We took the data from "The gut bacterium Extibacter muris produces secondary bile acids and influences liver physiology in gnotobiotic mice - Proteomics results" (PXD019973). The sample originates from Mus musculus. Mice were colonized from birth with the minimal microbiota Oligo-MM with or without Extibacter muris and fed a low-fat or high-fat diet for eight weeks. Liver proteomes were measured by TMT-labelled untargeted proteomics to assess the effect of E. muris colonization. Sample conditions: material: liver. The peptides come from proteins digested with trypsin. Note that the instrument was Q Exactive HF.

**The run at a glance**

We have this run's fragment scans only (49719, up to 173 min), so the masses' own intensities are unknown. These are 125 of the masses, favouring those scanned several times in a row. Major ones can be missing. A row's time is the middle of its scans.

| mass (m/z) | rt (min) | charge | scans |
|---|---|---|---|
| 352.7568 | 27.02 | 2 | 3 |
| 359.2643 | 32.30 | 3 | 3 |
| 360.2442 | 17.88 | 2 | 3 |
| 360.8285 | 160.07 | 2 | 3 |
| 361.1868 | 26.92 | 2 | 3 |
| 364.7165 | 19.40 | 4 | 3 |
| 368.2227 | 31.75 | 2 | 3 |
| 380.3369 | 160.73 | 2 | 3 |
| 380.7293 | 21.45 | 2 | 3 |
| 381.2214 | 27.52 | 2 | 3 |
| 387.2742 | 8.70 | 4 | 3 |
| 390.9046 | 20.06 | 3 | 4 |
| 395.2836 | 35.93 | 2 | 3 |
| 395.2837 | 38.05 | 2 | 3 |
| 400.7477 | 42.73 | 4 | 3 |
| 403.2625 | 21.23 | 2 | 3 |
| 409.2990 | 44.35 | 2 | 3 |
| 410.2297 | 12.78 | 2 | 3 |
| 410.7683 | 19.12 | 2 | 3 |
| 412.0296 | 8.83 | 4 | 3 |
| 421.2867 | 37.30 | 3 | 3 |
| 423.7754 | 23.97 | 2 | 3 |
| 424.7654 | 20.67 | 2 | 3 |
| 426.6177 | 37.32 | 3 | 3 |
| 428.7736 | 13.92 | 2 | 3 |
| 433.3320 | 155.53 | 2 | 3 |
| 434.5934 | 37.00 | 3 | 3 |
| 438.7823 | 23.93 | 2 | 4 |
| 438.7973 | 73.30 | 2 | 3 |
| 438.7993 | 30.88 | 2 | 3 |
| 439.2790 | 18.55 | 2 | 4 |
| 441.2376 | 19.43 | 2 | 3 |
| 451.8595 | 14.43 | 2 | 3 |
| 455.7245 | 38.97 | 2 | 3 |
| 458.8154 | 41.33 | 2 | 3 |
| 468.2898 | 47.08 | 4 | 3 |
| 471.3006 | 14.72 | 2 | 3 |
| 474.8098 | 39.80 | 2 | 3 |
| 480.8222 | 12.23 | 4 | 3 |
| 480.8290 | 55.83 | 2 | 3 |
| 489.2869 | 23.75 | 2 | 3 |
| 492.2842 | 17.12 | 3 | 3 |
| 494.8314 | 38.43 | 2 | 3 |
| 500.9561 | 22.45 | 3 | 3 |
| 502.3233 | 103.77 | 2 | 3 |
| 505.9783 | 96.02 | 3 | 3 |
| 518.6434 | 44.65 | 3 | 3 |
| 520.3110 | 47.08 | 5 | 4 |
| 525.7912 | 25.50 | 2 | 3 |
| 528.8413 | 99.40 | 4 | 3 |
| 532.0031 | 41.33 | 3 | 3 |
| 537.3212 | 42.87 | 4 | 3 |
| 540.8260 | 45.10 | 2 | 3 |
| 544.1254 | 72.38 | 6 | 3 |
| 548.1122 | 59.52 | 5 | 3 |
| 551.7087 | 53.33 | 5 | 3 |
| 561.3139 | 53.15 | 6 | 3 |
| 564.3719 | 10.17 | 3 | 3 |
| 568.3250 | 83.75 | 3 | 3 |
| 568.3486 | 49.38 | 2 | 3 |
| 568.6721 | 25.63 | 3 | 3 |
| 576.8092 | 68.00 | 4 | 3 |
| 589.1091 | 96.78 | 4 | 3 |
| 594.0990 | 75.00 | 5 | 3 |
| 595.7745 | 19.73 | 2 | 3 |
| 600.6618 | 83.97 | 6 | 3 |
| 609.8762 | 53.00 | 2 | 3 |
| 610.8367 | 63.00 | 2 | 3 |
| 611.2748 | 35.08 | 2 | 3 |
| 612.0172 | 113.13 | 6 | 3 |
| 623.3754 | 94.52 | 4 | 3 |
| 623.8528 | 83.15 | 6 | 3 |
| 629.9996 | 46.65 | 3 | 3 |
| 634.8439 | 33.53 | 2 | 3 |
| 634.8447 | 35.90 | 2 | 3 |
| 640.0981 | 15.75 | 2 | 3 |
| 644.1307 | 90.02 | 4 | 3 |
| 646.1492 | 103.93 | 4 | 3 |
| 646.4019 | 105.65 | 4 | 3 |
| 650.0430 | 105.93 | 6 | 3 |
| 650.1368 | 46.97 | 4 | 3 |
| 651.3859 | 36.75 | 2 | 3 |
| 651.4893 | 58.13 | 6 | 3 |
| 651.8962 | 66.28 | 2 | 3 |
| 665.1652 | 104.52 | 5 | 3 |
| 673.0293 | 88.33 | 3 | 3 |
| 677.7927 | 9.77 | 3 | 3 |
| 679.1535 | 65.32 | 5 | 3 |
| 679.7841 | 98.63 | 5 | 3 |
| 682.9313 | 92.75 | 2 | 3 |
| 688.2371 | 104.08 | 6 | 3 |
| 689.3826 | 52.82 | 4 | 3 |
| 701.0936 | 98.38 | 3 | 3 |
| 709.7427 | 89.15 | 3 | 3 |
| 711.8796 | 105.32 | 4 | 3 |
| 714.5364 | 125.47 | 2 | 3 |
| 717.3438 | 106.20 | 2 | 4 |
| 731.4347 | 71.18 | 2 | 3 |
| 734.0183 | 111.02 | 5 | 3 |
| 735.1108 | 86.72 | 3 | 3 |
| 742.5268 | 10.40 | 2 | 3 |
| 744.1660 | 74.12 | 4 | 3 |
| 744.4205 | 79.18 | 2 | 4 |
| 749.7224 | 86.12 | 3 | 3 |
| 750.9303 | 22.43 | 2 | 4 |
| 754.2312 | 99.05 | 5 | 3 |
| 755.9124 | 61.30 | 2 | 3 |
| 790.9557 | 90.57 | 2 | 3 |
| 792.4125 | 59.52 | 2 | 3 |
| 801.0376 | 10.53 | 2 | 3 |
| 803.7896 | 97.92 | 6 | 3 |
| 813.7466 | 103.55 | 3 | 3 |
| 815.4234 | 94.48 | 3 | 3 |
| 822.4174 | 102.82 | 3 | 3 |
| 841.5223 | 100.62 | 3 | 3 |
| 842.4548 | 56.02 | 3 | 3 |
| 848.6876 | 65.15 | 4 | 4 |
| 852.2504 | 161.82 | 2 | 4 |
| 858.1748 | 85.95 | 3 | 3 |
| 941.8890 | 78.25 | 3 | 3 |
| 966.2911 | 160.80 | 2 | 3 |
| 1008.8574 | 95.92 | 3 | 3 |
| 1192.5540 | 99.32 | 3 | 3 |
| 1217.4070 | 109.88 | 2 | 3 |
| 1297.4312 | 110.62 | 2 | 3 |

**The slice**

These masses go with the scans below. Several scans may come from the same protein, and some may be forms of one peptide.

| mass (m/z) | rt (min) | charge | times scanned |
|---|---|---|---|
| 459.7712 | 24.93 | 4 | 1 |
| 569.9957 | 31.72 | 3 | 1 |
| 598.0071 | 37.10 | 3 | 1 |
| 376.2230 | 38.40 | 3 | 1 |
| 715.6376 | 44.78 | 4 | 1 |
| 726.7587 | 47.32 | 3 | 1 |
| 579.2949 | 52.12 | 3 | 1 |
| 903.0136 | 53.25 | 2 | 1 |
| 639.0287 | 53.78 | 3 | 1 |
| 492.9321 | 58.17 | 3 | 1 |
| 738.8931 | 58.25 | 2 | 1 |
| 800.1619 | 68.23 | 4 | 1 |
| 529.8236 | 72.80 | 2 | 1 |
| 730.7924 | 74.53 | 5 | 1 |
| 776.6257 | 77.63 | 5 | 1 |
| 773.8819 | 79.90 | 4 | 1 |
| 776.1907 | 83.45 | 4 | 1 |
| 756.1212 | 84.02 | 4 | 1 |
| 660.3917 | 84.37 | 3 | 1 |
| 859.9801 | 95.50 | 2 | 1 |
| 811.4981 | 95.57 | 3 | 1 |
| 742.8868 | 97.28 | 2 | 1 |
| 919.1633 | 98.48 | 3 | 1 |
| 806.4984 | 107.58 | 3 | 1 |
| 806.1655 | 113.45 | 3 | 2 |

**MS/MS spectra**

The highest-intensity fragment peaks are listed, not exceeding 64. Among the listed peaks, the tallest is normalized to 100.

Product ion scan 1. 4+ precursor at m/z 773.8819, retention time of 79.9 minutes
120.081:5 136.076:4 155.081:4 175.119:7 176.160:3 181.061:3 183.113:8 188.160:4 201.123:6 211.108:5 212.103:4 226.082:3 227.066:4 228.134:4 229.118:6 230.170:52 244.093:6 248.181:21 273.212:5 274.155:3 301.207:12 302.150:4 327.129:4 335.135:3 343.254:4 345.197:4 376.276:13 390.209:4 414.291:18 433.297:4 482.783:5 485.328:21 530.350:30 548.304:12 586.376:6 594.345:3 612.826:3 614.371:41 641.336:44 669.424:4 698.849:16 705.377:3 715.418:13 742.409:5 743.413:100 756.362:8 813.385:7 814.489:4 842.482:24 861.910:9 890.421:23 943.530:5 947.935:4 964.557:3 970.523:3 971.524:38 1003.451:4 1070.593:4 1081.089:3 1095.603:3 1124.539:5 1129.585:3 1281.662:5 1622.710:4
Ions assigned: 120.081 [imm(F)], 155.081 [GP internal], 201.123 [EV-CO internal], 211.108 [EV-H2O internal], 212.103 [PN internal], 228.134 [VQ internal], 229.118 [EV internal], 230.170 [whole tag], 244.093 [QD internal], 273.212 [a1], 301.207 [b1], 327.129 [PND internal], 376.276 [y1], 414.291 [b2], 433.297 [y2], 482.783 [y6²⁺], 485.328 [b3], 530.350 [y3], 548.304 [y7²⁺], 586.376 [a4], 612.826 [y8²⁺], 614.371 [b4], 641.336 [y9²⁺], 669.424 [y4-NH3], 698.849 [y10²⁺], 715.418 [a5], 743.413 [b5], 756.362 [y11²⁺], 813.385 [y12²⁺], 814.489 [a6], 842.482 [b6], 861.910 [y13²⁺], 890.421 [y14²⁺], 943.530 [a7], 947.935 [y15²⁺], 964.557 [y6], 971.524 [b7], 1003.451 [y16-NH3²⁺], 1070.593 [b8], 1095.603 [y7], 1281.662 [y9]
Candidate: [+229.1629]-ALAEEVEVQDGPNDDGEMFMRPGK[+229.1629]
Certainty: high
Source protein: Cytochrome c1, heme protein, mitochondrial (Cyc1, Q9D0M3)

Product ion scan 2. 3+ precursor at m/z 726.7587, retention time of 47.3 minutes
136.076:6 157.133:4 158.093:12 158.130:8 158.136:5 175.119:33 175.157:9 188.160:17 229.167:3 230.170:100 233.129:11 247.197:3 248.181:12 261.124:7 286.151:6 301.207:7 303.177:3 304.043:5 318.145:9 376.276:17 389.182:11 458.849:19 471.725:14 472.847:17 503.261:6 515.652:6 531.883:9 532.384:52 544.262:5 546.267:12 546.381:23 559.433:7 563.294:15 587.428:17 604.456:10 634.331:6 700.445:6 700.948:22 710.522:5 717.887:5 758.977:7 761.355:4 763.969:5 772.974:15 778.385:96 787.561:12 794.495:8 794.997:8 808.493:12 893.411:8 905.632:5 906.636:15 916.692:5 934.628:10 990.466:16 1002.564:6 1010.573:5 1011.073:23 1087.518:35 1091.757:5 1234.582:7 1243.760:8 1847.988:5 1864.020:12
Ions assigned: 136.076 [imm(Y)], 158.093 [y1-NH3], 175.119 [y1], 230.170 [whole tag], 233.129 [PY-CO internal], 261.124 [PY internal], 286.151 [y3-NH3], 303.177 [y3], 318.145 [PYG internal], 389.182 [APYG internal], 472.847 [b2²⁺], 544.262 [y11²⁺], 546.267 [y5-NH3], 546.381 [b3²⁺], 559.433 [a1], 563.294 [y5], 587.428 [b1], 634.331 [y6], 700.948 [b6²⁺], 761.355 [y8-NH3], 763.969 [b8-H2O²⁺], 772.974 [b8²⁺], 778.385 [y8], 808.493 [b9²⁺], 893.411 [y9], 916.692 [a2], 990.466 [y10], 1087.518 [y11], 1091.757 [b3], 1234.582 [y12]
Candidate: [+229.1629]-K[+229.1629]K[+229.1629]FPPDGSAPYGAR
Certainty: high
Source protein: Fructose-1,6-bisphosphatase 1 (Fbp1, Q9QXD6)

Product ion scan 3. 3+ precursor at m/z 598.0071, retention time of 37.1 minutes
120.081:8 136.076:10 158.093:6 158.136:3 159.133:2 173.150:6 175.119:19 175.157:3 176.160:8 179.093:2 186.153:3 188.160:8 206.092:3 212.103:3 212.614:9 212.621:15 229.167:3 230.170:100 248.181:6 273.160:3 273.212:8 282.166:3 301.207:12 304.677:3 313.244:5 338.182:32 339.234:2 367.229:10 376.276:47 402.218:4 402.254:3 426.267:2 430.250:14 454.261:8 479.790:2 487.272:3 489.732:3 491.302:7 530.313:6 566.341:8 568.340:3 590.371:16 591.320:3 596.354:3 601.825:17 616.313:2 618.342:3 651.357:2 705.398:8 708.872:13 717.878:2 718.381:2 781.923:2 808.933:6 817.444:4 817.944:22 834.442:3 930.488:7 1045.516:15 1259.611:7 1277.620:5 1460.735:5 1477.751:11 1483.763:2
Ions assigned: 230.170 [whole tag], 273.212 [a1], 301.207 [b1], 376.276 [y1], 402.254 [a2], 430.250 [b2], 479.790 [b5²⁺], 487.272 [b3], 491.302 [y2], 590.371 [y3], 596.354 [y6²⁺], 601.825 [b7²⁺], 651.357 [b8²⁺], 705.398 [y4], 708.872 [b9²⁺], 834.442 [y5]
Candidate: [+229.1629]-AEGNK[+229.1629]EDVDK[+229.1629]
Certainty: high
Source protein: Aldehyde dehydrogenase, mitochondrial (Aldh2, P47738)

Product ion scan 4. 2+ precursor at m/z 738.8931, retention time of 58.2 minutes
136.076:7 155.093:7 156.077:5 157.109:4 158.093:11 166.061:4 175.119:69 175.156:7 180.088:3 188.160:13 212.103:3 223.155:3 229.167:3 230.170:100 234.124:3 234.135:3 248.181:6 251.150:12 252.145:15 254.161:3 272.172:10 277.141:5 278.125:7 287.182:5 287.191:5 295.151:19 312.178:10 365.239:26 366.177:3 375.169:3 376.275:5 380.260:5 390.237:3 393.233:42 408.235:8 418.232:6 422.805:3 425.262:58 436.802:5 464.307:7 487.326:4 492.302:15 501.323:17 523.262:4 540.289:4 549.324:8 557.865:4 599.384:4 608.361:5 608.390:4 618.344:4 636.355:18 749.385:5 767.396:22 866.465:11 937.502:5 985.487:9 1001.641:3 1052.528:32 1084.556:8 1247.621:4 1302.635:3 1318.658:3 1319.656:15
Ions assigned: 136.076 [imm(Y)], 157.109 [y1-H2O], 158.093 [y1-NH3], 175.119 [y1], 223.155 [IH-CO internal], 230.170 [whole tag], 251.150 [IH internal], 295.151 [y2-NH3], 312.178 [y2], 365.239 [a1], 366.177 [DIH internal], 375.169 [VGSM internal], 393.233 [b1], 408.235 [y3-NH3], 425.262 [y3], 464.307 [a2], 492.302 [b2], 523.262 [y4-NH3], 540.289 [y4], 549.324 [b3], 608.361 [a4], 618.344 [b4-H2O], 636.355 [b4], 749.385 [b5-H2O], 767.396 [b5], 866.465 [b6], 937.502 [b7], 985.487 [y9], 1052.528 [b8], 1084.556 [y10]
Candidate: [+229.1629]-YVGSMVADIHR
Certainty: high
Source protein: Fructose-1,6-bisphosphatase 1 (Fbp1, Q9QXD6)

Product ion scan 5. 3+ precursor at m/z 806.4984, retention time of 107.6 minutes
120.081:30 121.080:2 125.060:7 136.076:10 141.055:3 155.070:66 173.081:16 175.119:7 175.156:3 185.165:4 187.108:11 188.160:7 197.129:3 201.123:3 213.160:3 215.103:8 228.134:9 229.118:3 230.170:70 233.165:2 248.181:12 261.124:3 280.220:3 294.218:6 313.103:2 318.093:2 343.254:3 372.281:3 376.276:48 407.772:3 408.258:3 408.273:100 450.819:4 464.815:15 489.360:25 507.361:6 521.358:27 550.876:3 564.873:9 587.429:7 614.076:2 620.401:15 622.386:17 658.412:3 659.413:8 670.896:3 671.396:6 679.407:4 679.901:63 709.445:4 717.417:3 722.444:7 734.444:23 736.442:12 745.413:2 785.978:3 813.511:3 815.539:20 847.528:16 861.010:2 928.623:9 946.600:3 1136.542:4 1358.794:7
Ions assigned: 185.165 [LV-CO internal], 201.123 [LS internal], 213.160 [LV internal], 228.134 [IN internal], 229.118 [LD internal], 230.170 [whole tag], 294.218 [b1²⁺], 318.093 [SN[+0.9840]D internal], 376.276 [y1], 408.273 [b3²⁺], 464.815 [b4²⁺], 489.360 [y2], 521.358 [b5²⁺], 564.873 [b6²⁺], 587.429 [b1], 620.401 [y3], 622.386 [b7²⁺], 670.896 [b8-H2O²⁺], 679.901 [b8²⁺], 717.417 [y4-NH3], 734.444 [y4], 736.442 [b9²⁺], 785.978 [b10²⁺], 815.539 [b3], 847.528 [y5], 928.623 [b4], 946.600 [y6], 1358.794 [b8]
Candidate: [+229.1629]-K[+229.1629]LDILSN[+0.9840]DLVINMLK[+229.1629]
Certainty: fairly high
Source protein: Fructose-1,6-bisphosphatase 1 (Fbp1, Q9QXD6)

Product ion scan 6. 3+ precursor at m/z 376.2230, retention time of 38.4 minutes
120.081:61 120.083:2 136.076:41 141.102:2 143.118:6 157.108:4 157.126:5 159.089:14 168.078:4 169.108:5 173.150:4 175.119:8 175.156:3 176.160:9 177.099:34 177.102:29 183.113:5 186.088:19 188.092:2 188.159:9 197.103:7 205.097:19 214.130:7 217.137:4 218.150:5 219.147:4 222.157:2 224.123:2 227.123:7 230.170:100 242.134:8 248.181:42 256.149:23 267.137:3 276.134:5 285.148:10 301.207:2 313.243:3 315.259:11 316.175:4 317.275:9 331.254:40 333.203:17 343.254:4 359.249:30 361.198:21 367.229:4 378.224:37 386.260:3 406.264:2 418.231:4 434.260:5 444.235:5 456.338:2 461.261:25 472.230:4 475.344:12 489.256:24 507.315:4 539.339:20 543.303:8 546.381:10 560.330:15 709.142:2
Ions assigned: 120.081 [imm(F)], 136.076 [imm(Y)], 197.103 [b2-NH3], 214.130 [b2], 230.170 [whole tag], 333.203 [a3], 359.249 [y1-NH3], 361.198 [b3], 461.261 [a4], 472.230 [b4-NH3], 489.256 [b4], 539.339 [y2]
Candidate: RGFQVYK[+229.1629]
Certainty: fairly high
Source protein: Cytochrome c1, heme protein, mitochondrial (Cyc1, Q9D0M3)

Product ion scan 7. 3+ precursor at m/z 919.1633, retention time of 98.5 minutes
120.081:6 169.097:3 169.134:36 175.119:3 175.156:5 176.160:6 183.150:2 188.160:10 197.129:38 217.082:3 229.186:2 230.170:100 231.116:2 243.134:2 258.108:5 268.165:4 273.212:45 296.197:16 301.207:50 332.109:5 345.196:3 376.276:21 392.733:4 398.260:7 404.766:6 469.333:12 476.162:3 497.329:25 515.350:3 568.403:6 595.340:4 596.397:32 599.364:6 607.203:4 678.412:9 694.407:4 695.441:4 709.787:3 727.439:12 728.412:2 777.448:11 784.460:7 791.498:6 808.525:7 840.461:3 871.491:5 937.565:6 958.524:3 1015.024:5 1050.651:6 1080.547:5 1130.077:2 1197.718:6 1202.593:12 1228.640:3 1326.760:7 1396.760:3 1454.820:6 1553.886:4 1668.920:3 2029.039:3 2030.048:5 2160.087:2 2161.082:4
Ions assigned: 120.081 [imm(F)], 169.134 [PV-CO internal], 197.129 [PV internal], 217.082 [SE internal], 230.170 [whole tag], 231.116 [VM internal], 243.134 [LE internal], 258.108 [QE internal], 273.212 [a1], 296.197 [PVV internal], 301.207 [b1], 332.109 [SED internal], 376.276 [y1], 398.260 [b2], 404.766 [y4²⁺], 469.333 [a3], 497.329 [b3], 515.350 [y2-NH3], 568.403 [a4], 596.397 [b4], 599.364 [y7²⁺], 678.412 [y3-NH3], 695.441 [y3], 727.439 [b5], 777.448 [y10²⁺], 784.460 [b6], 791.498 [y4-NH3], 808.525 [y4], 871.491 [b7], 937.565 [y5], 958.524 [b8], 1015.024 [y15²⁺], 1050.651 [y6], 1080.547 [y16²⁺], 1130.077 [y17²⁺], 1197.718 [y7], 1202.593 [b10], 1326.760 [y8], 1454.820 [y9], 1553.886 [y10], 1668.920 [y11], 2029.039 [y15], 2030.048 [y15+i], 2160.087 [y16], 2161.082 [y16+i]
Candidate: [+229.1629]-APVVMGSSEDVQEFLEIYRK[+229.1629]
Certainty: high
Source protein: Fructose-1,6-bisphosphatase 1 (Fbp1, Q9QXD6)

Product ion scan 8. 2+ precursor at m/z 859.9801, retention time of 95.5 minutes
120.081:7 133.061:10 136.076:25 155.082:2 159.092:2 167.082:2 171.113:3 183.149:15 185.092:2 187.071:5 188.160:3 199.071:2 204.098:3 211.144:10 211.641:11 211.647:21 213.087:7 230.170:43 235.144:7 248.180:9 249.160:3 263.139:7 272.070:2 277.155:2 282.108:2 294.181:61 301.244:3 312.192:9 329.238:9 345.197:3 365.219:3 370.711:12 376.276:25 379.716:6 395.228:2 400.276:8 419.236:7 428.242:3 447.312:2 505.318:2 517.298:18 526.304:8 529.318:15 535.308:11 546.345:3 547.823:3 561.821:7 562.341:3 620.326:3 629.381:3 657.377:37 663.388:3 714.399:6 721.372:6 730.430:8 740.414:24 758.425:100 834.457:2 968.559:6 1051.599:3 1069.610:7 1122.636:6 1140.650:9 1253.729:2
Ions assigned: 133.061 [y1], 136.076 [imm(Y)], 171.113 [VA internal], 183.149 [PL-CO internal], 187.071 [y2-NH3], 204.098 [y2], 211.144 [PL internal], 230.170 [whole tag], 235.144 [YV-CO internal], 249.160 [LY-CO internal], 263.139 [YV internal], 277.155 [LY internal], 294.181 [TPL-H2O internal], 301.244 [a1], 312.192 [TPL internal], 329.238 [b1], 400.276 [b2], 529.318 [b3], 629.381 [a4], 657.377 [b4], 730.430 [a5], 740.414 [b5-H2O], 758.425 [b5], 968.559 [b7], 1051.599 [b8-H2O], 1069.610 [b8], 1122.636 [b9-H2O], 1140.650 [b9], 1253.729 [b10]
Candidate: [+229.1629]-VAEQTPLTALYVAN
Certainty: high
Source protein: Aldehyde dehydrogenase, mitochondrial (Aldh2, P47738)

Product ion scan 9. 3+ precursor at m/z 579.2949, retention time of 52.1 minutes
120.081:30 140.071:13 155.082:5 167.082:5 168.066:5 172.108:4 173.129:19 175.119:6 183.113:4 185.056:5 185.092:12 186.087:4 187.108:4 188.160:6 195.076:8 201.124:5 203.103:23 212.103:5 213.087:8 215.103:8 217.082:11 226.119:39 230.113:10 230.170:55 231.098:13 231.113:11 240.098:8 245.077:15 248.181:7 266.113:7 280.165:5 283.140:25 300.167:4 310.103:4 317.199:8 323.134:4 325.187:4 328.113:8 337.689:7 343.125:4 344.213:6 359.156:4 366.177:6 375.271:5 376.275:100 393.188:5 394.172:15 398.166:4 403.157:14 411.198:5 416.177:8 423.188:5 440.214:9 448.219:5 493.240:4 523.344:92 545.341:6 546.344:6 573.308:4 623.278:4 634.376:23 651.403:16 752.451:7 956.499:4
Ions assigned: 120.081 [imm(F)], 155.082 [GP internal], 186.087 [QG internal], 187.108 [VD-CO internal], 203.103 [a2], 212.103 [TQ-H2O internal], 213.087 [b2-H2O], 215.103 [VD internal], 217.082 [DE-CO internal], 226.119 [PQ internal], 230.113 [TQ internal], 230.170 [whole tag], 231.098 [b2], 245.077 [DE internal], 283.140 [QGP internal], 325.187 [PQV internal], 359.156 [b3], 376.275 [y1], 398.166 [b4-H2O], 411.198 [QGPQ internal], 416.177 [b4], 440.214 [PQVD internal], 523.344 [y2], 623.278 [b6-H2O], 634.376 [y3-NH3], 651.403 [y3], 752.451 [y4]
Candidate: TEQGPQVDETQFK[+229.1629]
Certainty: high
Source protein: Aldehyde dehydrogenase, mitochondrial (Aldh2, P47738)

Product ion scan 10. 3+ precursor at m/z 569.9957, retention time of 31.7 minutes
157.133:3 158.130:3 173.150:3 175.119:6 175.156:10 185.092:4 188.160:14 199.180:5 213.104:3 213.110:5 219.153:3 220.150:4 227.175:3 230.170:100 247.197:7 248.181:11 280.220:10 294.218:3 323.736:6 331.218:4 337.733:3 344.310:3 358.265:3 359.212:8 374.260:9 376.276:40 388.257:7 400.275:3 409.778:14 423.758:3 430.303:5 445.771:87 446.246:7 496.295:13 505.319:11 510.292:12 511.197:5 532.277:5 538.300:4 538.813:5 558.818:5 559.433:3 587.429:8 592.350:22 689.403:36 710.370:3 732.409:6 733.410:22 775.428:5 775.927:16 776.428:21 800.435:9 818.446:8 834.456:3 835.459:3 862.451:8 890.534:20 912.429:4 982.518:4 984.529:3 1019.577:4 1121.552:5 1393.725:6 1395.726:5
Ions assigned: 185.092 [PS internal], 230.170 [whole tag], 294.218 [b1²⁺], 337.733 [b2²⁺], 358.265 [y1-H2O], 376.276 [y1], 388.257 [b3²⁺], 445.771 [b4²⁺], 505.319 [y2], 510.292 [b5²⁺], 558.818 [b6²⁺], 559.433 [a1], 587.429 [b1], 592.350 [y3], 689.403 [y4], 800.435 [y5-H2O], 818.446 [y5], 890.534 [b4], 1019.577 [b5], 1121.552 [y8]
Candidate: [+229.1629]-K[+229.1629]STDEPSEK[+229.1629]
Certainty: high
Source protein: Fructose-1,6-bisphosphatase 1 (Fbp1, Q9QXD6)

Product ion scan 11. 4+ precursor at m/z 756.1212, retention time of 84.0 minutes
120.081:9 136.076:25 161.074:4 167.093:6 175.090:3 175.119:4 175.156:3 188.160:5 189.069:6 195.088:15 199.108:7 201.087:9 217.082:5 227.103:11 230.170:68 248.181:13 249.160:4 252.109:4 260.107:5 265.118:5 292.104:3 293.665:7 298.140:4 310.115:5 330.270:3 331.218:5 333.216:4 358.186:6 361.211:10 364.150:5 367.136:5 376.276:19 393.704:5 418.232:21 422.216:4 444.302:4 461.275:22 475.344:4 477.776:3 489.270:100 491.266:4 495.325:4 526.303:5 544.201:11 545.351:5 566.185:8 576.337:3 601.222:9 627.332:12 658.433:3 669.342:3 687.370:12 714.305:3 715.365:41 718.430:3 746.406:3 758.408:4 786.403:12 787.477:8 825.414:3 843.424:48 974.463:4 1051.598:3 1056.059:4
Ions assigned: 120.081 [imm(F)], 136.076 [imm(Y)], 161.074 [GM-CO internal], 167.093 [GH-CO internal], 189.069 [GM internal], 195.088 [GH internal], 199.108 [PE-CO internal], 201.087 [EA internal], 217.082 [y2-H2O], 227.103 [PE internal], 230.170 [whole tag], 252.109 [GHG internal], 260.107 [AGM internal], 298.140 [APE internal], 310.115 [HGD internal], 333.216 [a1], 361.211 [b1], 364.150 [AEY internal], 367.136 [GHGD internal], 418.232 [b2], 461.275 [a3], 489.270 [b3], 495.325 [K[+229.1629]H internal], 544.201 [y5], 601.222 [y6], 687.370 [a5], 714.305 [y7], 715.365 [b5], 758.408 [a6], 786.403 [b6], 825.414 [b7-H2O], 843.424 [b7], 974.463 [b8]
Candidate: [+229.1629]-MGAPEAGMAEYLFDK[+229.1629]HTLGHGDES
Certainty: fairly high
Source protein: Ferritin heavy chain (Fth1, P09528)

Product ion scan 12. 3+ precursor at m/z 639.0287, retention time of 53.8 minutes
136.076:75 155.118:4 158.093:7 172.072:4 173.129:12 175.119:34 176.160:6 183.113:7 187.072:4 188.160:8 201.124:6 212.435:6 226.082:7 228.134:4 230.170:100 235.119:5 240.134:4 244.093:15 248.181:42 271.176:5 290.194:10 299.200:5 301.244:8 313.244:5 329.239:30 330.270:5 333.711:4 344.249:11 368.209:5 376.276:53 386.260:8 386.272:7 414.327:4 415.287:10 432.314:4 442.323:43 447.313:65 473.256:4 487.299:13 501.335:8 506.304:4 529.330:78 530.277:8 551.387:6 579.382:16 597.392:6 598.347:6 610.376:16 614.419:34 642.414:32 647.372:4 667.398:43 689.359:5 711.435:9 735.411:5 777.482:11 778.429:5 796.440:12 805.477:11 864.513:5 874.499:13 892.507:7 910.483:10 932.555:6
Ions assigned: 136.076 [imm(Y)], 172.072 [GN internal], 173.129 [SL-CO internal], 183.113 [SL-H2O internal], 187.072 [EG internal], 201.124 [SL internal], 226.082 [NE-H2O internal], 228.134 [NI internal], 230.170 [whole tag], 244.093 [NE internal], 330.270 [a1], 376.276 [y1], 415.287 [b2], 447.313 [y2], 501.335 [a3], 529.330 [b3], 610.376 [y3], 614.419 [a4], 642.414 [b4], 667.398 [y4], 777.482 [a5], 778.429 [y5-H2O], 796.440 [y5], 805.477 [b5], 864.513 [a6], 874.499 [b6-H2O], 892.507 [b6], 910.483 [y6]
Candidate: K[+229.1629]GNIYSLNEGYAK[+229.1629]
Certainty: high
Source protein: Fructose-1,6-bisphosphatase 1 (Fbp1, Q9QXD6)

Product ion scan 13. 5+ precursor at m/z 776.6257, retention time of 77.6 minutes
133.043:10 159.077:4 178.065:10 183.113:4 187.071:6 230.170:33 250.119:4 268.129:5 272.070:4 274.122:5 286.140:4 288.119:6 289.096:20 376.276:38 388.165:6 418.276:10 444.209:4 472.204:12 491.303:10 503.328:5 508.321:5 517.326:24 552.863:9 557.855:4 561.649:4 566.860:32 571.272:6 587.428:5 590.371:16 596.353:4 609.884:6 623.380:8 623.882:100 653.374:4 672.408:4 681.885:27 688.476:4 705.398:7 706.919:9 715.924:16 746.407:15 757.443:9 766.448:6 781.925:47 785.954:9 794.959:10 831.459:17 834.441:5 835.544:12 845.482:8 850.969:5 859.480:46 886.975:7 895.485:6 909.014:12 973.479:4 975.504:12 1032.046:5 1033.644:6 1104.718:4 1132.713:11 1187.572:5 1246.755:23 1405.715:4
Relative to scan 3, this peptide measures about 2087.09 Da heavier. Recurring here: scan 3's y1, y2, y3, y4, y5 and y6²⁺.
Ions assigned: 133.043 [imm(C(cam))], 159.077 [TG internal], 187.071 [GE internal], 230.170 [whole tag], 268.129 [PST-H2O internal], 274.122 [IC[+57.0215] internal], 286.140 [PST internal], 288.119 [TGE internal], 289.096 [C[+57.0215]Q internal], 376.276 [y1], 388.165 [C[+57.0215]QV internal], 418.276 [b3²⁺], 472.204 [PSTGE internal], 491.303 [y2], 508.321 [b5-H2O²⁺], 517.326 [b5²⁺], 557.855 [b6-H2O²⁺], 566.860 [b6²⁺], 571.272 [PSTGEV internal], 587.428 [b1], 590.371 [y3], 596.353 [y6²⁺], 623.882 [b7²⁺], 653.374 [y7²⁺], 672.408 [b8²⁺], 681.885 [y8²⁺], 688.476 [b2], 705.398 [y4], 706.919 [b9-H2O²⁺], 715.924 [b9²⁺], 746.407 [y9²⁺], 757.443 [b10-H2O²⁺], 766.448 [b10²⁺], 781.925 [y10²⁺], 785.954 [b11-H2O²⁺], 794.959 [b11²⁺], 831.459 [y11²⁺], 834.441 [y5], 835.544 [b3], 850.969 [b12-NH3²⁺], 859.480 [b12²⁺], 886.975 [y12-NH3²⁺], 895.485 [y12²⁺], 909.014 [b13²⁺], 975.504 [y13²⁺], 1032.046 [y14²⁺], 1033.644 [b5], 1104.718 [a6], 1132.713 [b6], 1246.755 [b7]
Candidate: [+229.1629]-K[+229.1629]TFPTVNPSTGEVIC[+57.0215]QVAEGNK[+229.1629]EDVDK[+229.1629]
Certainty: high
Source protein: Aldehyde dehydrogenase, mitochondrial (Aldh2, P47738)

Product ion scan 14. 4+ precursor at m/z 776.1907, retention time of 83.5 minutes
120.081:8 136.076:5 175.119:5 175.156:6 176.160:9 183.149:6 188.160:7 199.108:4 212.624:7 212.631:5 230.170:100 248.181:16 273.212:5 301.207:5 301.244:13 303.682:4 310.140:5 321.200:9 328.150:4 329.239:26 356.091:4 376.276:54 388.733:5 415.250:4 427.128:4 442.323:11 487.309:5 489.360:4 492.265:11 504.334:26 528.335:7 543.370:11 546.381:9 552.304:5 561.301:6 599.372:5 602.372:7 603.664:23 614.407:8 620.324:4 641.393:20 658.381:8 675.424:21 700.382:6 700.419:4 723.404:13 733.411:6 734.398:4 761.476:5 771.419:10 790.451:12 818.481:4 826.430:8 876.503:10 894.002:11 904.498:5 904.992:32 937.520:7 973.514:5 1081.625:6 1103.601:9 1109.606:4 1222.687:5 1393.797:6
Ions assigned: no ion series assigned
Candidate: no confident match

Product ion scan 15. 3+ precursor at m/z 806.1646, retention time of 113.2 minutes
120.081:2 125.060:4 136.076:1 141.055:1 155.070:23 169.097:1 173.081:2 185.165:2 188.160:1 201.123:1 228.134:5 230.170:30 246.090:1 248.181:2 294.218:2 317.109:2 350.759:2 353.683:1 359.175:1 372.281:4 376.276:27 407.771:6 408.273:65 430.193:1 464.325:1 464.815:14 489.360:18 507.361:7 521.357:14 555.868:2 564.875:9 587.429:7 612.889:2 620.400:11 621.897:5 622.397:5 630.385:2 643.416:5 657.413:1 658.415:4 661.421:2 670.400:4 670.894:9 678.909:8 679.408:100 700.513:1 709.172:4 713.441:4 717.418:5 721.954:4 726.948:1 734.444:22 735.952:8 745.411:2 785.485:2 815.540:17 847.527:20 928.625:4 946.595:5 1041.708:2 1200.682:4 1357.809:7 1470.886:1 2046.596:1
Against scan 5, this peptide measures about 1.00 Da lighter. The peaks in common include that scan's b5²⁺, b6²⁺, y1, y2, y3, y4, y5 and y6. Shifted by that mass, divided by the ion's charge: that scan's b7²⁺ to 621.897, b8 to 1357.809, b8²⁺ to 679.408, b9²⁺ to 735.952, b10²⁺ to 785.485.
Ions assigned: 201.123 [LS internal], 228.134 [IN internal], 230.170 [whole tag], 246.090 [NM internal], 294.218 [b1²⁺], 317.109 [SND internal], 350.759 [b2²⁺], 359.175 [INM internal], 376.276 [y1], 408.273 [b3²⁺], 430.193 [LSND internal], 464.815 [b4²⁺], 489.360 [y2], 521.357 [b5²⁺], 555.868 [b6-H2O²⁺], 564.875 [b6²⁺], 587.429 [b1], 612.889 [b7-H2O²⁺], 620.400 [y3], 621.897 [b7²⁺], 622.397 [b7²⁺+i], 670.400 [b8-H2O²⁺], 670.894 [b8-NH3²⁺], 679.408 [b8²⁺], 700.513 [b2], 717.418 [y4-NH3], 726.948 [b9-H2O²⁺], 734.444 [y4], 735.952 [b9²⁺], 785.485 [b10²⁺], 815.540 [b3], 847.527 [y5], 928.625 [b4], 946.595 [y6], 1041.708 [b5], 1357.809 [b8], 1470.886 [b9]
Candidate: [+229.1629]-K[+229.1629]LDILSNDLVINMLK[+229.1629]
Certainty: high
Source protein: Fructose-1,6-bisphosphatase 1 (Fbp1, Q9QXD6)

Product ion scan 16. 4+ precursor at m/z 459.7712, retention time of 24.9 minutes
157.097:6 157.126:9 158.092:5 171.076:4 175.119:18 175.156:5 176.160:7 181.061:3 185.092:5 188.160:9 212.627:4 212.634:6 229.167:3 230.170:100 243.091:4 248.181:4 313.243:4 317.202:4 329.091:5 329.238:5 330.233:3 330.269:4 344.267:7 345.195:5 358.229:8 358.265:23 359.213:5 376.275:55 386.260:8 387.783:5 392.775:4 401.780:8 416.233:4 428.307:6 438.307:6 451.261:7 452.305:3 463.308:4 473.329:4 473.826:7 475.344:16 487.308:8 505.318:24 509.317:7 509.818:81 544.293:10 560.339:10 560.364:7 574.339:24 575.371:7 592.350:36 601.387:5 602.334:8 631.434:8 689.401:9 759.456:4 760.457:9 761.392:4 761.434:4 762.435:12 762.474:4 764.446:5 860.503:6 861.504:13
Relative to scan 10, the neutral mass is about 128.09 Da heavier. Recurring here: scan 10's y1, y2, y3 and y4. Shifted by that mass, divided by the ion's charge: scan 10's b2²⁺ to 401.780 (b3²⁺ here), b3²⁺ to 452.305 (b4²⁺ here), b4²⁺ to 509.818 (b5²⁺ here), b5²⁺ to 574.339 (b6²⁺ here).
Ions assigned: 230.170 [whole tag], 330.269 [a1], 358.265 [b1], 376.275 [y1], 392.775 [b3-H2O²⁺], 401.780 [b3²⁺], 452.305 [b4²⁺], 487.308 [y2-H2O], 505.318 [y2], 509.818 [b5²⁺], 574.339 [b6²⁺], 592.350 [y3], 689.401 [y4]
Candidate: [+229.1629]-KK[+229.1629]STDEPSEK[+229.1629]
Certainty: fairly high
Source protein: Fructose-1,6-bisphosphatase 1 (Fbp1, Q9QXD6)

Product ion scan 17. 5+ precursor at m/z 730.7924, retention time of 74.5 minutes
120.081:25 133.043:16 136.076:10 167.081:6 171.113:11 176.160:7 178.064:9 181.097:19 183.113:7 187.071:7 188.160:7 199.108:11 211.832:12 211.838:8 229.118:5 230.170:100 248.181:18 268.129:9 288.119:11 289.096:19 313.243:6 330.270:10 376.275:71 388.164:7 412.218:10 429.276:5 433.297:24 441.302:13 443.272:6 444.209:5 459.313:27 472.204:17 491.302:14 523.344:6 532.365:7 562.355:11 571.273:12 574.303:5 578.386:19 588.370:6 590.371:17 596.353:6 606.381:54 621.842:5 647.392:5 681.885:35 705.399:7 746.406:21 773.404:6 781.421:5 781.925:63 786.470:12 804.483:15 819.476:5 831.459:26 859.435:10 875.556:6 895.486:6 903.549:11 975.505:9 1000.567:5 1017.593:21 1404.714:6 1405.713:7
Relative to scan 13, the neutral mass is about 229.17 Da lighter. Shared peaks include that scan's y4, y6²⁺, y8²⁺, y9²⁺, y10²⁺, y11²⁺, y12²⁺ and y13²⁺. Shifted by that mass: scan 13's b2 to 459.313, b3 to 606.381, b5 to 804.483, b6 to 903.549, b7 to 1017.593.
Ions assigned: 120.081 [imm(F)], 133.043 [imm(C(cam))], 171.113 [VA internal], 181.097 [PT-H2O internal], 187.071 [GE internal], 199.108 [PT internal], 229.118 [EV internal], 230.170 [whole tag], 288.119 [TGE internal], 289.096 [C[+57.0215]Q internal], 330.270 [a1], 376.275 [y1], 388.164 [C[+57.0215]QV internal], 412.218 [PTVN internal], 441.302 [b2-H2O], 443.272 [b6-H2O²⁺], 459.313 [b2], 472.204 [PSTGE internal], 491.302 [y2], 571.273 [PSTGEV internal], 578.386 [a3], 588.370 [b3-H2O], 590.371 [y3], 596.353 [y6²⁺], 606.381 [b3], 681.885 [y8²⁺], 705.399 [y4], 746.406 [y9²⁺], 773.404 [y10-NH3²⁺], 781.925 [y10²⁺], 786.470 [b5-H2O], 804.483 [b5], 831.459 [y11²⁺], 875.556 [a6], 895.486 [y12²⁺], 903.549 [b6], 975.505 [y13²⁺], 1000.567 [b7-NH3], 1017.593 [b7]
Candidate: K[+229.1629]TFPTVNPSTGEVIC[+57.0215]QVAEGNK[+229.1629]EDVDK[+229.1629]
Certainty: high
Source protein: Aldehyde dehydrogenase, mitochondrial (Aldh2, P47738)

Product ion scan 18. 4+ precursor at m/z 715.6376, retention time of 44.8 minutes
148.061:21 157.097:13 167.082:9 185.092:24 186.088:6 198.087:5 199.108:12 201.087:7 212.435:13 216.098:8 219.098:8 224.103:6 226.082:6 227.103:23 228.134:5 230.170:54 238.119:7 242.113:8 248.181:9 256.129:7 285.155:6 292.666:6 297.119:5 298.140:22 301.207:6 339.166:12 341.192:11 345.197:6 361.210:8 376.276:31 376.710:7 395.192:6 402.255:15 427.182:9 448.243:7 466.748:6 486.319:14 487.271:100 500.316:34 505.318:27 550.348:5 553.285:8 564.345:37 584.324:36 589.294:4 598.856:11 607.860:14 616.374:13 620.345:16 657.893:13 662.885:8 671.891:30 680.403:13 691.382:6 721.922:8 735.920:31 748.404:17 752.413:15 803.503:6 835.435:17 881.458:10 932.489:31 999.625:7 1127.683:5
Ions assigned: 198.087 [SGA-H2O internal], 216.098 [SGA internal], 224.103 [PSG-H2O internal], 230.170 [whole tag], 238.119 [PSA-H2O internal], 242.113 [PSG internal], 256.129 [PSA internal], 345.197 [b1], 376.276 [y1], 402.255 [b3²⁺], 466.748 [y7²⁺], 500.316 [b5²⁺], 505.318 [y2], 564.345 [b6²⁺], 598.856 [b7-H2O²⁺], 607.860 [b7²⁺], 620.345 [y3], 662.885 [b8-H2O²⁺], 671.891 [b8²⁺], 691.382 [y4], 735.920 [b9²⁺], 748.404 [y5], 803.503 [b3], 835.435 [y6], 932.489 [y7], 999.625 [b5], 1127.683 [b6]
Candidate: [+229.1629]-DK[+229.1629]TPVQSQQPSATTPSGADEK[+229.1629]
Certainty: high
Source protein: 26S proteasome non-ATPase regulatory subunit 2 (Psmd2, Q8VDM4)

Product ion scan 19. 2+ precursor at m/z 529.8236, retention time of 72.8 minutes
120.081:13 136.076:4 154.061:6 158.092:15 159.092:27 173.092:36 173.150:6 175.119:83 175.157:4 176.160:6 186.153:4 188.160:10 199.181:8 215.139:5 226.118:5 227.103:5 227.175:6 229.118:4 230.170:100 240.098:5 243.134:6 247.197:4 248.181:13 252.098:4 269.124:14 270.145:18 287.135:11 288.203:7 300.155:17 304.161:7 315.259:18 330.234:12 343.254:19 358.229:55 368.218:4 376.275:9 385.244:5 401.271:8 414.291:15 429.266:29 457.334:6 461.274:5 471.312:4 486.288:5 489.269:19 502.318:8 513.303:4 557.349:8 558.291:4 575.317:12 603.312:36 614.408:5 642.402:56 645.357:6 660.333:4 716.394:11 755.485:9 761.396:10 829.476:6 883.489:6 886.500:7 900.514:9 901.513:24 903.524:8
Ions assigned: 158.092 [y1-NH3], 175.119 [y1], 230.170 [whole tag], 287.135 [y2-NH3], 300.155 [ADL internal], 304.161 [y2], 315.259 [a1], 343.254 [b1], 414.291 [b2], 513.303 [y4-NH3], 614.408 [a4], 642.402 [b4], 645.357 [y5], 716.394 [y6], 755.485 [b5]
Candidate: [+229.1629]-LADLIER
Certainty: fairly high
Source protein: Aldehyde dehydrogenase, mitochondrial (Aldh2, P47738) (or a close relative)

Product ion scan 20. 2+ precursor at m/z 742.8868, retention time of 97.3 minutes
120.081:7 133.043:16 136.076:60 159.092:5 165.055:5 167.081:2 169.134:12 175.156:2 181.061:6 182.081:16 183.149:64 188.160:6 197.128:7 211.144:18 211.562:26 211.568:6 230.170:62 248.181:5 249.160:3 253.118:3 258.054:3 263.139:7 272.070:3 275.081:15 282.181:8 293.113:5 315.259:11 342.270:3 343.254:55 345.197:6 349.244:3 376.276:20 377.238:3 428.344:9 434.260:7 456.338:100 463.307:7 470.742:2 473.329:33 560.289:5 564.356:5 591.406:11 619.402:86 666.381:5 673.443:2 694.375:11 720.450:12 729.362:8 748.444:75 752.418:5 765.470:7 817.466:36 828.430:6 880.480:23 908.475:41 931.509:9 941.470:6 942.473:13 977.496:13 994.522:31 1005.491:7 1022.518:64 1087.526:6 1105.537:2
Ions assigned: 133.043 [imm(C(cam))], 136.076 [imm(Y)], 182.081 [y1], 183.149 [PI-CO internal], 211.144 [PI internal], 230.170 [whole tag], 253.118 [y2], 275.081 [C[+57.0215]N internal], 282.181 [PIA internal], 293.113 [YE internal], 315.259 [a1], 343.254 [b1], 428.344 [a2], 456.338 [b2], 591.406 [a3], 619.402 [b3], 720.450 [a4], 748.444 [b4], 880.480 [a5], 908.475 [b5], 994.522 [a6], 1005.491 [b6-NH3], 1022.518 [b6]
Candidate: [+229.1629]-LLYEC[+57.0215]NPIAY
Certainty: high
Source protein: Fructose-1,6-bisphosphatase 1 (Fbp1, Q9QXD6)

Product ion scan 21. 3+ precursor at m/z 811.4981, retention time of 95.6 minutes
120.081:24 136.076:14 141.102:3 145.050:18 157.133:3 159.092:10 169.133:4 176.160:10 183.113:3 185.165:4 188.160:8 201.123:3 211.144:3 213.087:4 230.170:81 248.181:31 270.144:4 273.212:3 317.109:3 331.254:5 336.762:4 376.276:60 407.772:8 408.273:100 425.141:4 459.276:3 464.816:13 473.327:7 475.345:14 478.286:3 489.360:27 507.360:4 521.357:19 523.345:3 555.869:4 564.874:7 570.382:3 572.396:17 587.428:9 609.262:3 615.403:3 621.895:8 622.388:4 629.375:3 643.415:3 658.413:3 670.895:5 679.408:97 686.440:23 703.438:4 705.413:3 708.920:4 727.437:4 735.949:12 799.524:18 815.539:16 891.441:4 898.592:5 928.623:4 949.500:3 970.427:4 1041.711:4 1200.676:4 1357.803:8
Against scan 15, the neutral mass is about 16.00 Da heavier. Shared peaks include scan 15's b5²⁺, b6²⁺, b7²⁺, b8, b8²⁺, b9²⁺, y1 and y2.
Ions assigned: 183.113 [LS-H2O internal], 201.123 [LS internal], 230.170 [whole tag], 317.109 [SND internal], 376.276 [y1], 408.273 [b3²⁺], 464.816 [b4²⁺], 489.360 [y2], 521.357 [b5²⁺], 555.869 [b6-H2O²⁺], 564.874 [b6²⁺], 572.396 [y3-CH4SO], 587.428 [b1], 621.895 [b7²⁺], 670.895 [b8-NH3²⁺], 679.408 [b8²⁺], 686.440 [y4-CH4SO], 727.437 [b9-NH3²⁺], 735.949 [b9²⁺], 799.524 [y5-CH4SO], 815.539 [b3], 898.592 [y6-CH4SO], 928.623 [b4], 1041.711 [b5], 1357.803 [b8]
Candidate: [+229.1629]-K[+229.1629]LDILSNDLVINM[+15.9949]LK[+229.1629]
Certainty: high
Source protein: Fructose-1,6-bisphosphatase 1 (Fbp1, Q9QXD6)

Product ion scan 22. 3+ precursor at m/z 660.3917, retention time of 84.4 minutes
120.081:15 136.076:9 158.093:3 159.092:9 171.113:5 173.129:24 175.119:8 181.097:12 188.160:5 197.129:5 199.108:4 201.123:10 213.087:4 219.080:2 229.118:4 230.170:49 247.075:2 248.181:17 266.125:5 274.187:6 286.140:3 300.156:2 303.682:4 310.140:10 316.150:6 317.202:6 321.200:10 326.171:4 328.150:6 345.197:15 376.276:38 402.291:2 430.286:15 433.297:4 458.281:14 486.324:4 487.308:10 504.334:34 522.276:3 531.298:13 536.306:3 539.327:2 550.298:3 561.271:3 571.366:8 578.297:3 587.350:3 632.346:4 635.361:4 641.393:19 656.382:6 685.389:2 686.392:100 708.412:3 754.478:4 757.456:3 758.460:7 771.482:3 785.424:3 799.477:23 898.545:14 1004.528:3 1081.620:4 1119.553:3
Ions assigned: 171.113 [PT-CO internal], 181.097 [PT-H2O internal], 197.129 [VP internal], 199.108 [PT internal], 201.123 [LD-CO internal], 229.118 [LD internal], 230.170 [whole tag], 266.125 [HQ internal], 310.140 [PTE-H2O internal], 317.202 [a1], 321.200 [y3²⁺], 328.150 [PTE internal], 345.197 [b1], 376.276 [y1], 430.286 [a2], 458.281 [b2], 486.324 [y2-H2O], 487.308 [y2-NH3], 504.334 [y2], 571.366 [b3], 578.297 [PTEIH internal], 641.393 [y3], 686.392 [b4], 754.478 [y4], 771.482 [a5], 799.477 [b5], 898.545 [b6], 1081.620 [y7]
Candidate: [+229.1629]-DILDIVPTEIHQK[+229.1629]
Certainty: high
Source protein: Fructose-1,6-bisphosphatase 1 (Fbp1, Q9QXD6)

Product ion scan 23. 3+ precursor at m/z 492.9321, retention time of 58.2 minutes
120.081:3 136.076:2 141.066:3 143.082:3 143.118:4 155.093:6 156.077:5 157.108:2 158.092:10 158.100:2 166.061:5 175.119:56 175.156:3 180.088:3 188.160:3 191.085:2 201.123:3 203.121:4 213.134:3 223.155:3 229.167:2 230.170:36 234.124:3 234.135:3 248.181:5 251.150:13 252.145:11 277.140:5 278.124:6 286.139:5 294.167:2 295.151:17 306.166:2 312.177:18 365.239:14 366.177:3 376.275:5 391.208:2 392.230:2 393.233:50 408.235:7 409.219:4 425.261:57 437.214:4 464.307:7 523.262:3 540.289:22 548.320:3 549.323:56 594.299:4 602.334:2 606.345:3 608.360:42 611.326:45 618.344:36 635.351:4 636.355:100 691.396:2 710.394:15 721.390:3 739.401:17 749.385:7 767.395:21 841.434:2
The same neutral mass as scan 4, in a different charge state and at about the same time. The peaks in common include scan 4's b1, b3, b4, b5, y1, y2, y3 and y4.
Ions assigned: 136.076 [imm(Y)], 157.108 [y1-H2O], 158.092 [y1-NH3], 175.119 [y1], 213.134 [y3²⁺], 223.155 [IH-CO internal], 230.170 [whole tag], 251.150 [IH internal], 286.139 [VAD internal], 294.167 [y2-H2O], 295.151 [y2-NH3], 306.166 [y5²⁺], 312.177 [y2], 365.239 [a1], 366.177 [DIH internal], 393.233 [b1], 408.235 [y3-NH3], 425.261 [y3], 437.214 [ADIH internal], 464.307 [a2], 523.262 [y4-NH3], 540.289 [y4], 549.323 [b3], 594.299 [y5-NH3], 608.360 [a4], 611.326 [y5], 618.344 [b4-H2O], 636.355 [b4], 710.394 [y6], 739.401 [a5], 749.385 [b5-H2O], 767.395 [b5], 841.434 [y7]
Candidate: [+229.1629]-YVGSMVADIHR
Certainty: high
Source protein: Fructose-1,6-bisphosphatase 1 (Fbp1, Q9QXD6)

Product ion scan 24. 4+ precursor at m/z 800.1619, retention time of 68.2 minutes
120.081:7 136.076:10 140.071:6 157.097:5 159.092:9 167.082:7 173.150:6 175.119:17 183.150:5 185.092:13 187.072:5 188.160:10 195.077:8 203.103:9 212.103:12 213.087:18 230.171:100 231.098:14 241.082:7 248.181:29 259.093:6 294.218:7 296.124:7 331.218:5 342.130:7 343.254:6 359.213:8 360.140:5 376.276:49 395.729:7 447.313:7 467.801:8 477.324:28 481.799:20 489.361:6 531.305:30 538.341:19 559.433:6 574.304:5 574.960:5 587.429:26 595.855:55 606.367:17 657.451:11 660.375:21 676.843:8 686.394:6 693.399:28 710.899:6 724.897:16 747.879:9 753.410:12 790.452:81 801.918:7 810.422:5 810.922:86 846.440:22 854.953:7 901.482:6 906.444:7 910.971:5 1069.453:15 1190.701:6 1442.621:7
Ions assigned: 120.081 [imm(F)], 157.097 [PS-CO internal], 167.082 [PS-H2O internal], 185.092 [PS internal], 187.072 [EG internal], 203.103 [TE-CO internal], 213.087 [TE-H2O internal], 230.171 [whole tag], 231.098 [TE internal], 241.082 [EE-H2O internal], 259.093 [EE internal], 294.218 [b1²⁺], 342.130 [TEE-H2O internal], 360.140 [TEE internal], 376.276 [y1], 395.729 [y5²⁺], 477.324 [y2], 481.799 [b4²⁺], 538.341 [b5²⁺], 559.433 [a1], 587.429 [b1], 595.855 [b6²⁺], 606.367 [y3], 660.375 [b7²⁺], 693.399 [y4], 724.897 [b8²⁺], 753.410 [b9²⁺], 790.452 [y5], 801.918 [b10-H2O²⁺], 810.922 [b10²⁺], 846.440 [b11²⁺], 901.482 [y6-NH3], 1190.701 [b6]
Candidate: [+229.1629]-K[+229.1629]PFMLDEEGDAQTEETQPSETK[+229.1629]
Certainty: high
Source protein: Eukaryotic translation initiation factor 2 subunit 2 (Eif2s2, Q99L45)

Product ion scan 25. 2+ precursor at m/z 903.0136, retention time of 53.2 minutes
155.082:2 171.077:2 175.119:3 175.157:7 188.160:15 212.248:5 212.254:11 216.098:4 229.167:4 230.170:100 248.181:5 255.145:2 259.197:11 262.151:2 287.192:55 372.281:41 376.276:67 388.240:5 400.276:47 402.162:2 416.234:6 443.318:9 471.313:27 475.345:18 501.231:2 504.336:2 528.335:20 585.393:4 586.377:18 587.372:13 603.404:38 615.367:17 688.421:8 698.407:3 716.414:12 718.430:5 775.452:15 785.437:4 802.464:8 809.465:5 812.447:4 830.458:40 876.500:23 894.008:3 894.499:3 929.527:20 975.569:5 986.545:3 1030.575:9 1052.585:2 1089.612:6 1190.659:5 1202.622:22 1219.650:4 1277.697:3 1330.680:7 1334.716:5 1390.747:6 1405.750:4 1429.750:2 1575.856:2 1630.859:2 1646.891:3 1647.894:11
Ions assigned: 216.098 [TN internal], 230.170 [whole tag], 259.197 [a1], 287.192 [b1], 372.281 [a2], 376.276 [y1], 400.276 [b2], 402.162 [TGDQ internal], 443.318 [a3], 471.313 [b3], 475.345 [y2], 528.335 [b4], 585.393 [y3-H2O], 586.377 [y3-NH3], 587.372 [a5], 603.404 [y3], 615.367 [b5], 688.421 [a6], 698.407 [b6-H2O], 716.414 [b6], 718.430 [y4], 775.452 [y5], 802.464 [a7], 812.447 [b7-H2O], 830.458 [b7], 876.500 [y6], 894.008 [precursor-H2O²⁺], 894.499 [precursor-NH3²⁺], 929.527 [b8], 975.569 [y7], 1030.575 [b9], 1089.612 [y8], 1190.659 [y9], 1202.622 [b11], 1277.697 [y10], 1330.680 [b12], 1334.716 [y11], 1405.750 [y12], 1429.750 [b13]
Candidate: [+229.1629]-GIAGSTNVTGDQVK[+229.1629]
Certainty: high
Source protein: Fructose-1,6-bisphosphatase 1 (Fbp1, Q9QXD6)

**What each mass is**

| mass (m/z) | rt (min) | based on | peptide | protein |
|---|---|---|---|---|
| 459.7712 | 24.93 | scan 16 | [+229.1629]-KK[+229.1629]STDEPSEK[+229.1629] | Fbp1 |
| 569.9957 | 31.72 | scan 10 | [+229.1629]-K[+229.1629]STDEPSEK[+229.1629] | Fbp1 |
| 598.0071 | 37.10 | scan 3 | [+229.1629]-AEGNK[+229.1629]EDVDK[+229.1629] | Aldh2 |
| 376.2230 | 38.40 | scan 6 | RGFQVYK[+229.1629] | Cyc1 |
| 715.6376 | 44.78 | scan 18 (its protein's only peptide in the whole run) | [+229.1629]-DK[+229.1629]TPVQSQQPSATTPSGADEK[+229.1629] | Psmd2 (rests on one peptide) |
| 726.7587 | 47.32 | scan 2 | [+229.1629]-K[+229.1629]K[+229.1629]FPPDGSAPYGAR | Fbp1 |
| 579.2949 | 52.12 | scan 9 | TEQGPQVDETQFK[+229.1629] | Aldh2 |
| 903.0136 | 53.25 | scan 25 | [+229.1629]-GIAGSTNVTGDQVK[+229.1629] | Fbp1 |
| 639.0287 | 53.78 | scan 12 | K[+229.1629]GNIYSLNEGYAK[+229.1629] | Fbp1 |
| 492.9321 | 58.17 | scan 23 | [+229.1629]-YVGSMVADIHR | Fbp1 |
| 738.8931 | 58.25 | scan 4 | [+229.1629]-YVGSMVADIHR | Fbp1 |
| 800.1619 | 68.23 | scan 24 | [+229.1629]-K[+229.1629]PFMLDEEGDAQTEETQPSETK[+229.1629] | Eif2s2 |
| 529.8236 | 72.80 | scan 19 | [+229.1629]-LADLIER | Aldh2 (or a close relative) |
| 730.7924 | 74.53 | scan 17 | K[+229.1629]TFPTVNPSTGEVIC[+57.0215]QVAEGNK[+229.1629]EDVDK[+229.1629] | Aldh2 |
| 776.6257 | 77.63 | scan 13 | [+229.1629]-K[+229.1629]TFPTVNPSTGEVIC[+57.0215]QVAEGNK[+229.1629]EDVDK[+229.1629] | Aldh2 |
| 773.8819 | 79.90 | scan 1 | [+229.1629]-ALAEEVEVQDGPNDDGEMFMRPGK[+229.1629] | Cyc1 |
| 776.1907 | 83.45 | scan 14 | unlabelled | - |
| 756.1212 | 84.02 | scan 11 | [+229.1629]-MGAPEAGMAEYLFDK[+229.1629]HTLGHGDES | Fth1 |
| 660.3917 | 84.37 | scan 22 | [+229.1629]-DILDIVPTEIHQK[+229.1629] | Fbp1 |
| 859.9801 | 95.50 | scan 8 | [+229.1629]-VAEQTPLTALYVAN | Aldh2 |
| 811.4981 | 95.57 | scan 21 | [+229.1629]-K[+229.1629]LDILSNDLVINM[+15.9949]LK[+229.1629] | Fbp1 |
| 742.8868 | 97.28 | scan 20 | [+229.1629]-LLYEC[+57.0215]NPIAY | Fbp1 |
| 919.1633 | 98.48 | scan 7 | [+229.1629]-APVVMGSSEDVQEFLEIYRK[+229.1629] | Fbp1 |
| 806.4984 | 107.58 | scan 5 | [+229.1629]-K[+229.1629]LDILSN[+0.9840]DLVINMLK[+229.1629] | Fbp1 |
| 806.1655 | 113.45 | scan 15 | [+229.1629]-K[+229.1629]LDILSNDLVINMLK[+229.1629] | Fbp1 |

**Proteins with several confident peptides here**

- Scans 1 and 6: 2 peptides of Cytochrome c1, heme protein, mitochondrial (Cyc1, Q9D0M3). These scans cover residues 112-118 and 147-170 of its 325 residues.
- Scans 2, 4, 5, 7, 10, 12, 15, 16, 20, 21, 22, 23 and 25: 10 peptides of Fructose-1,6-bisphosphatase 1 (Fbp1, Q9QXD6). These scans cover residues 59-87, 142-151, 206-218, 231-255, 278-287 and 302-334 of its 338 residues.
- Scans 3, 8, 9, 13, 17 and 19: 5 peptides of Aldehyde dehydrogenase, mitochondrial (Aldh2, P47738). These scans cover residues 54-80, 110-116, 212-225 and 358-370 of its 519 residues. 1 of the peptides could also come from a close relative.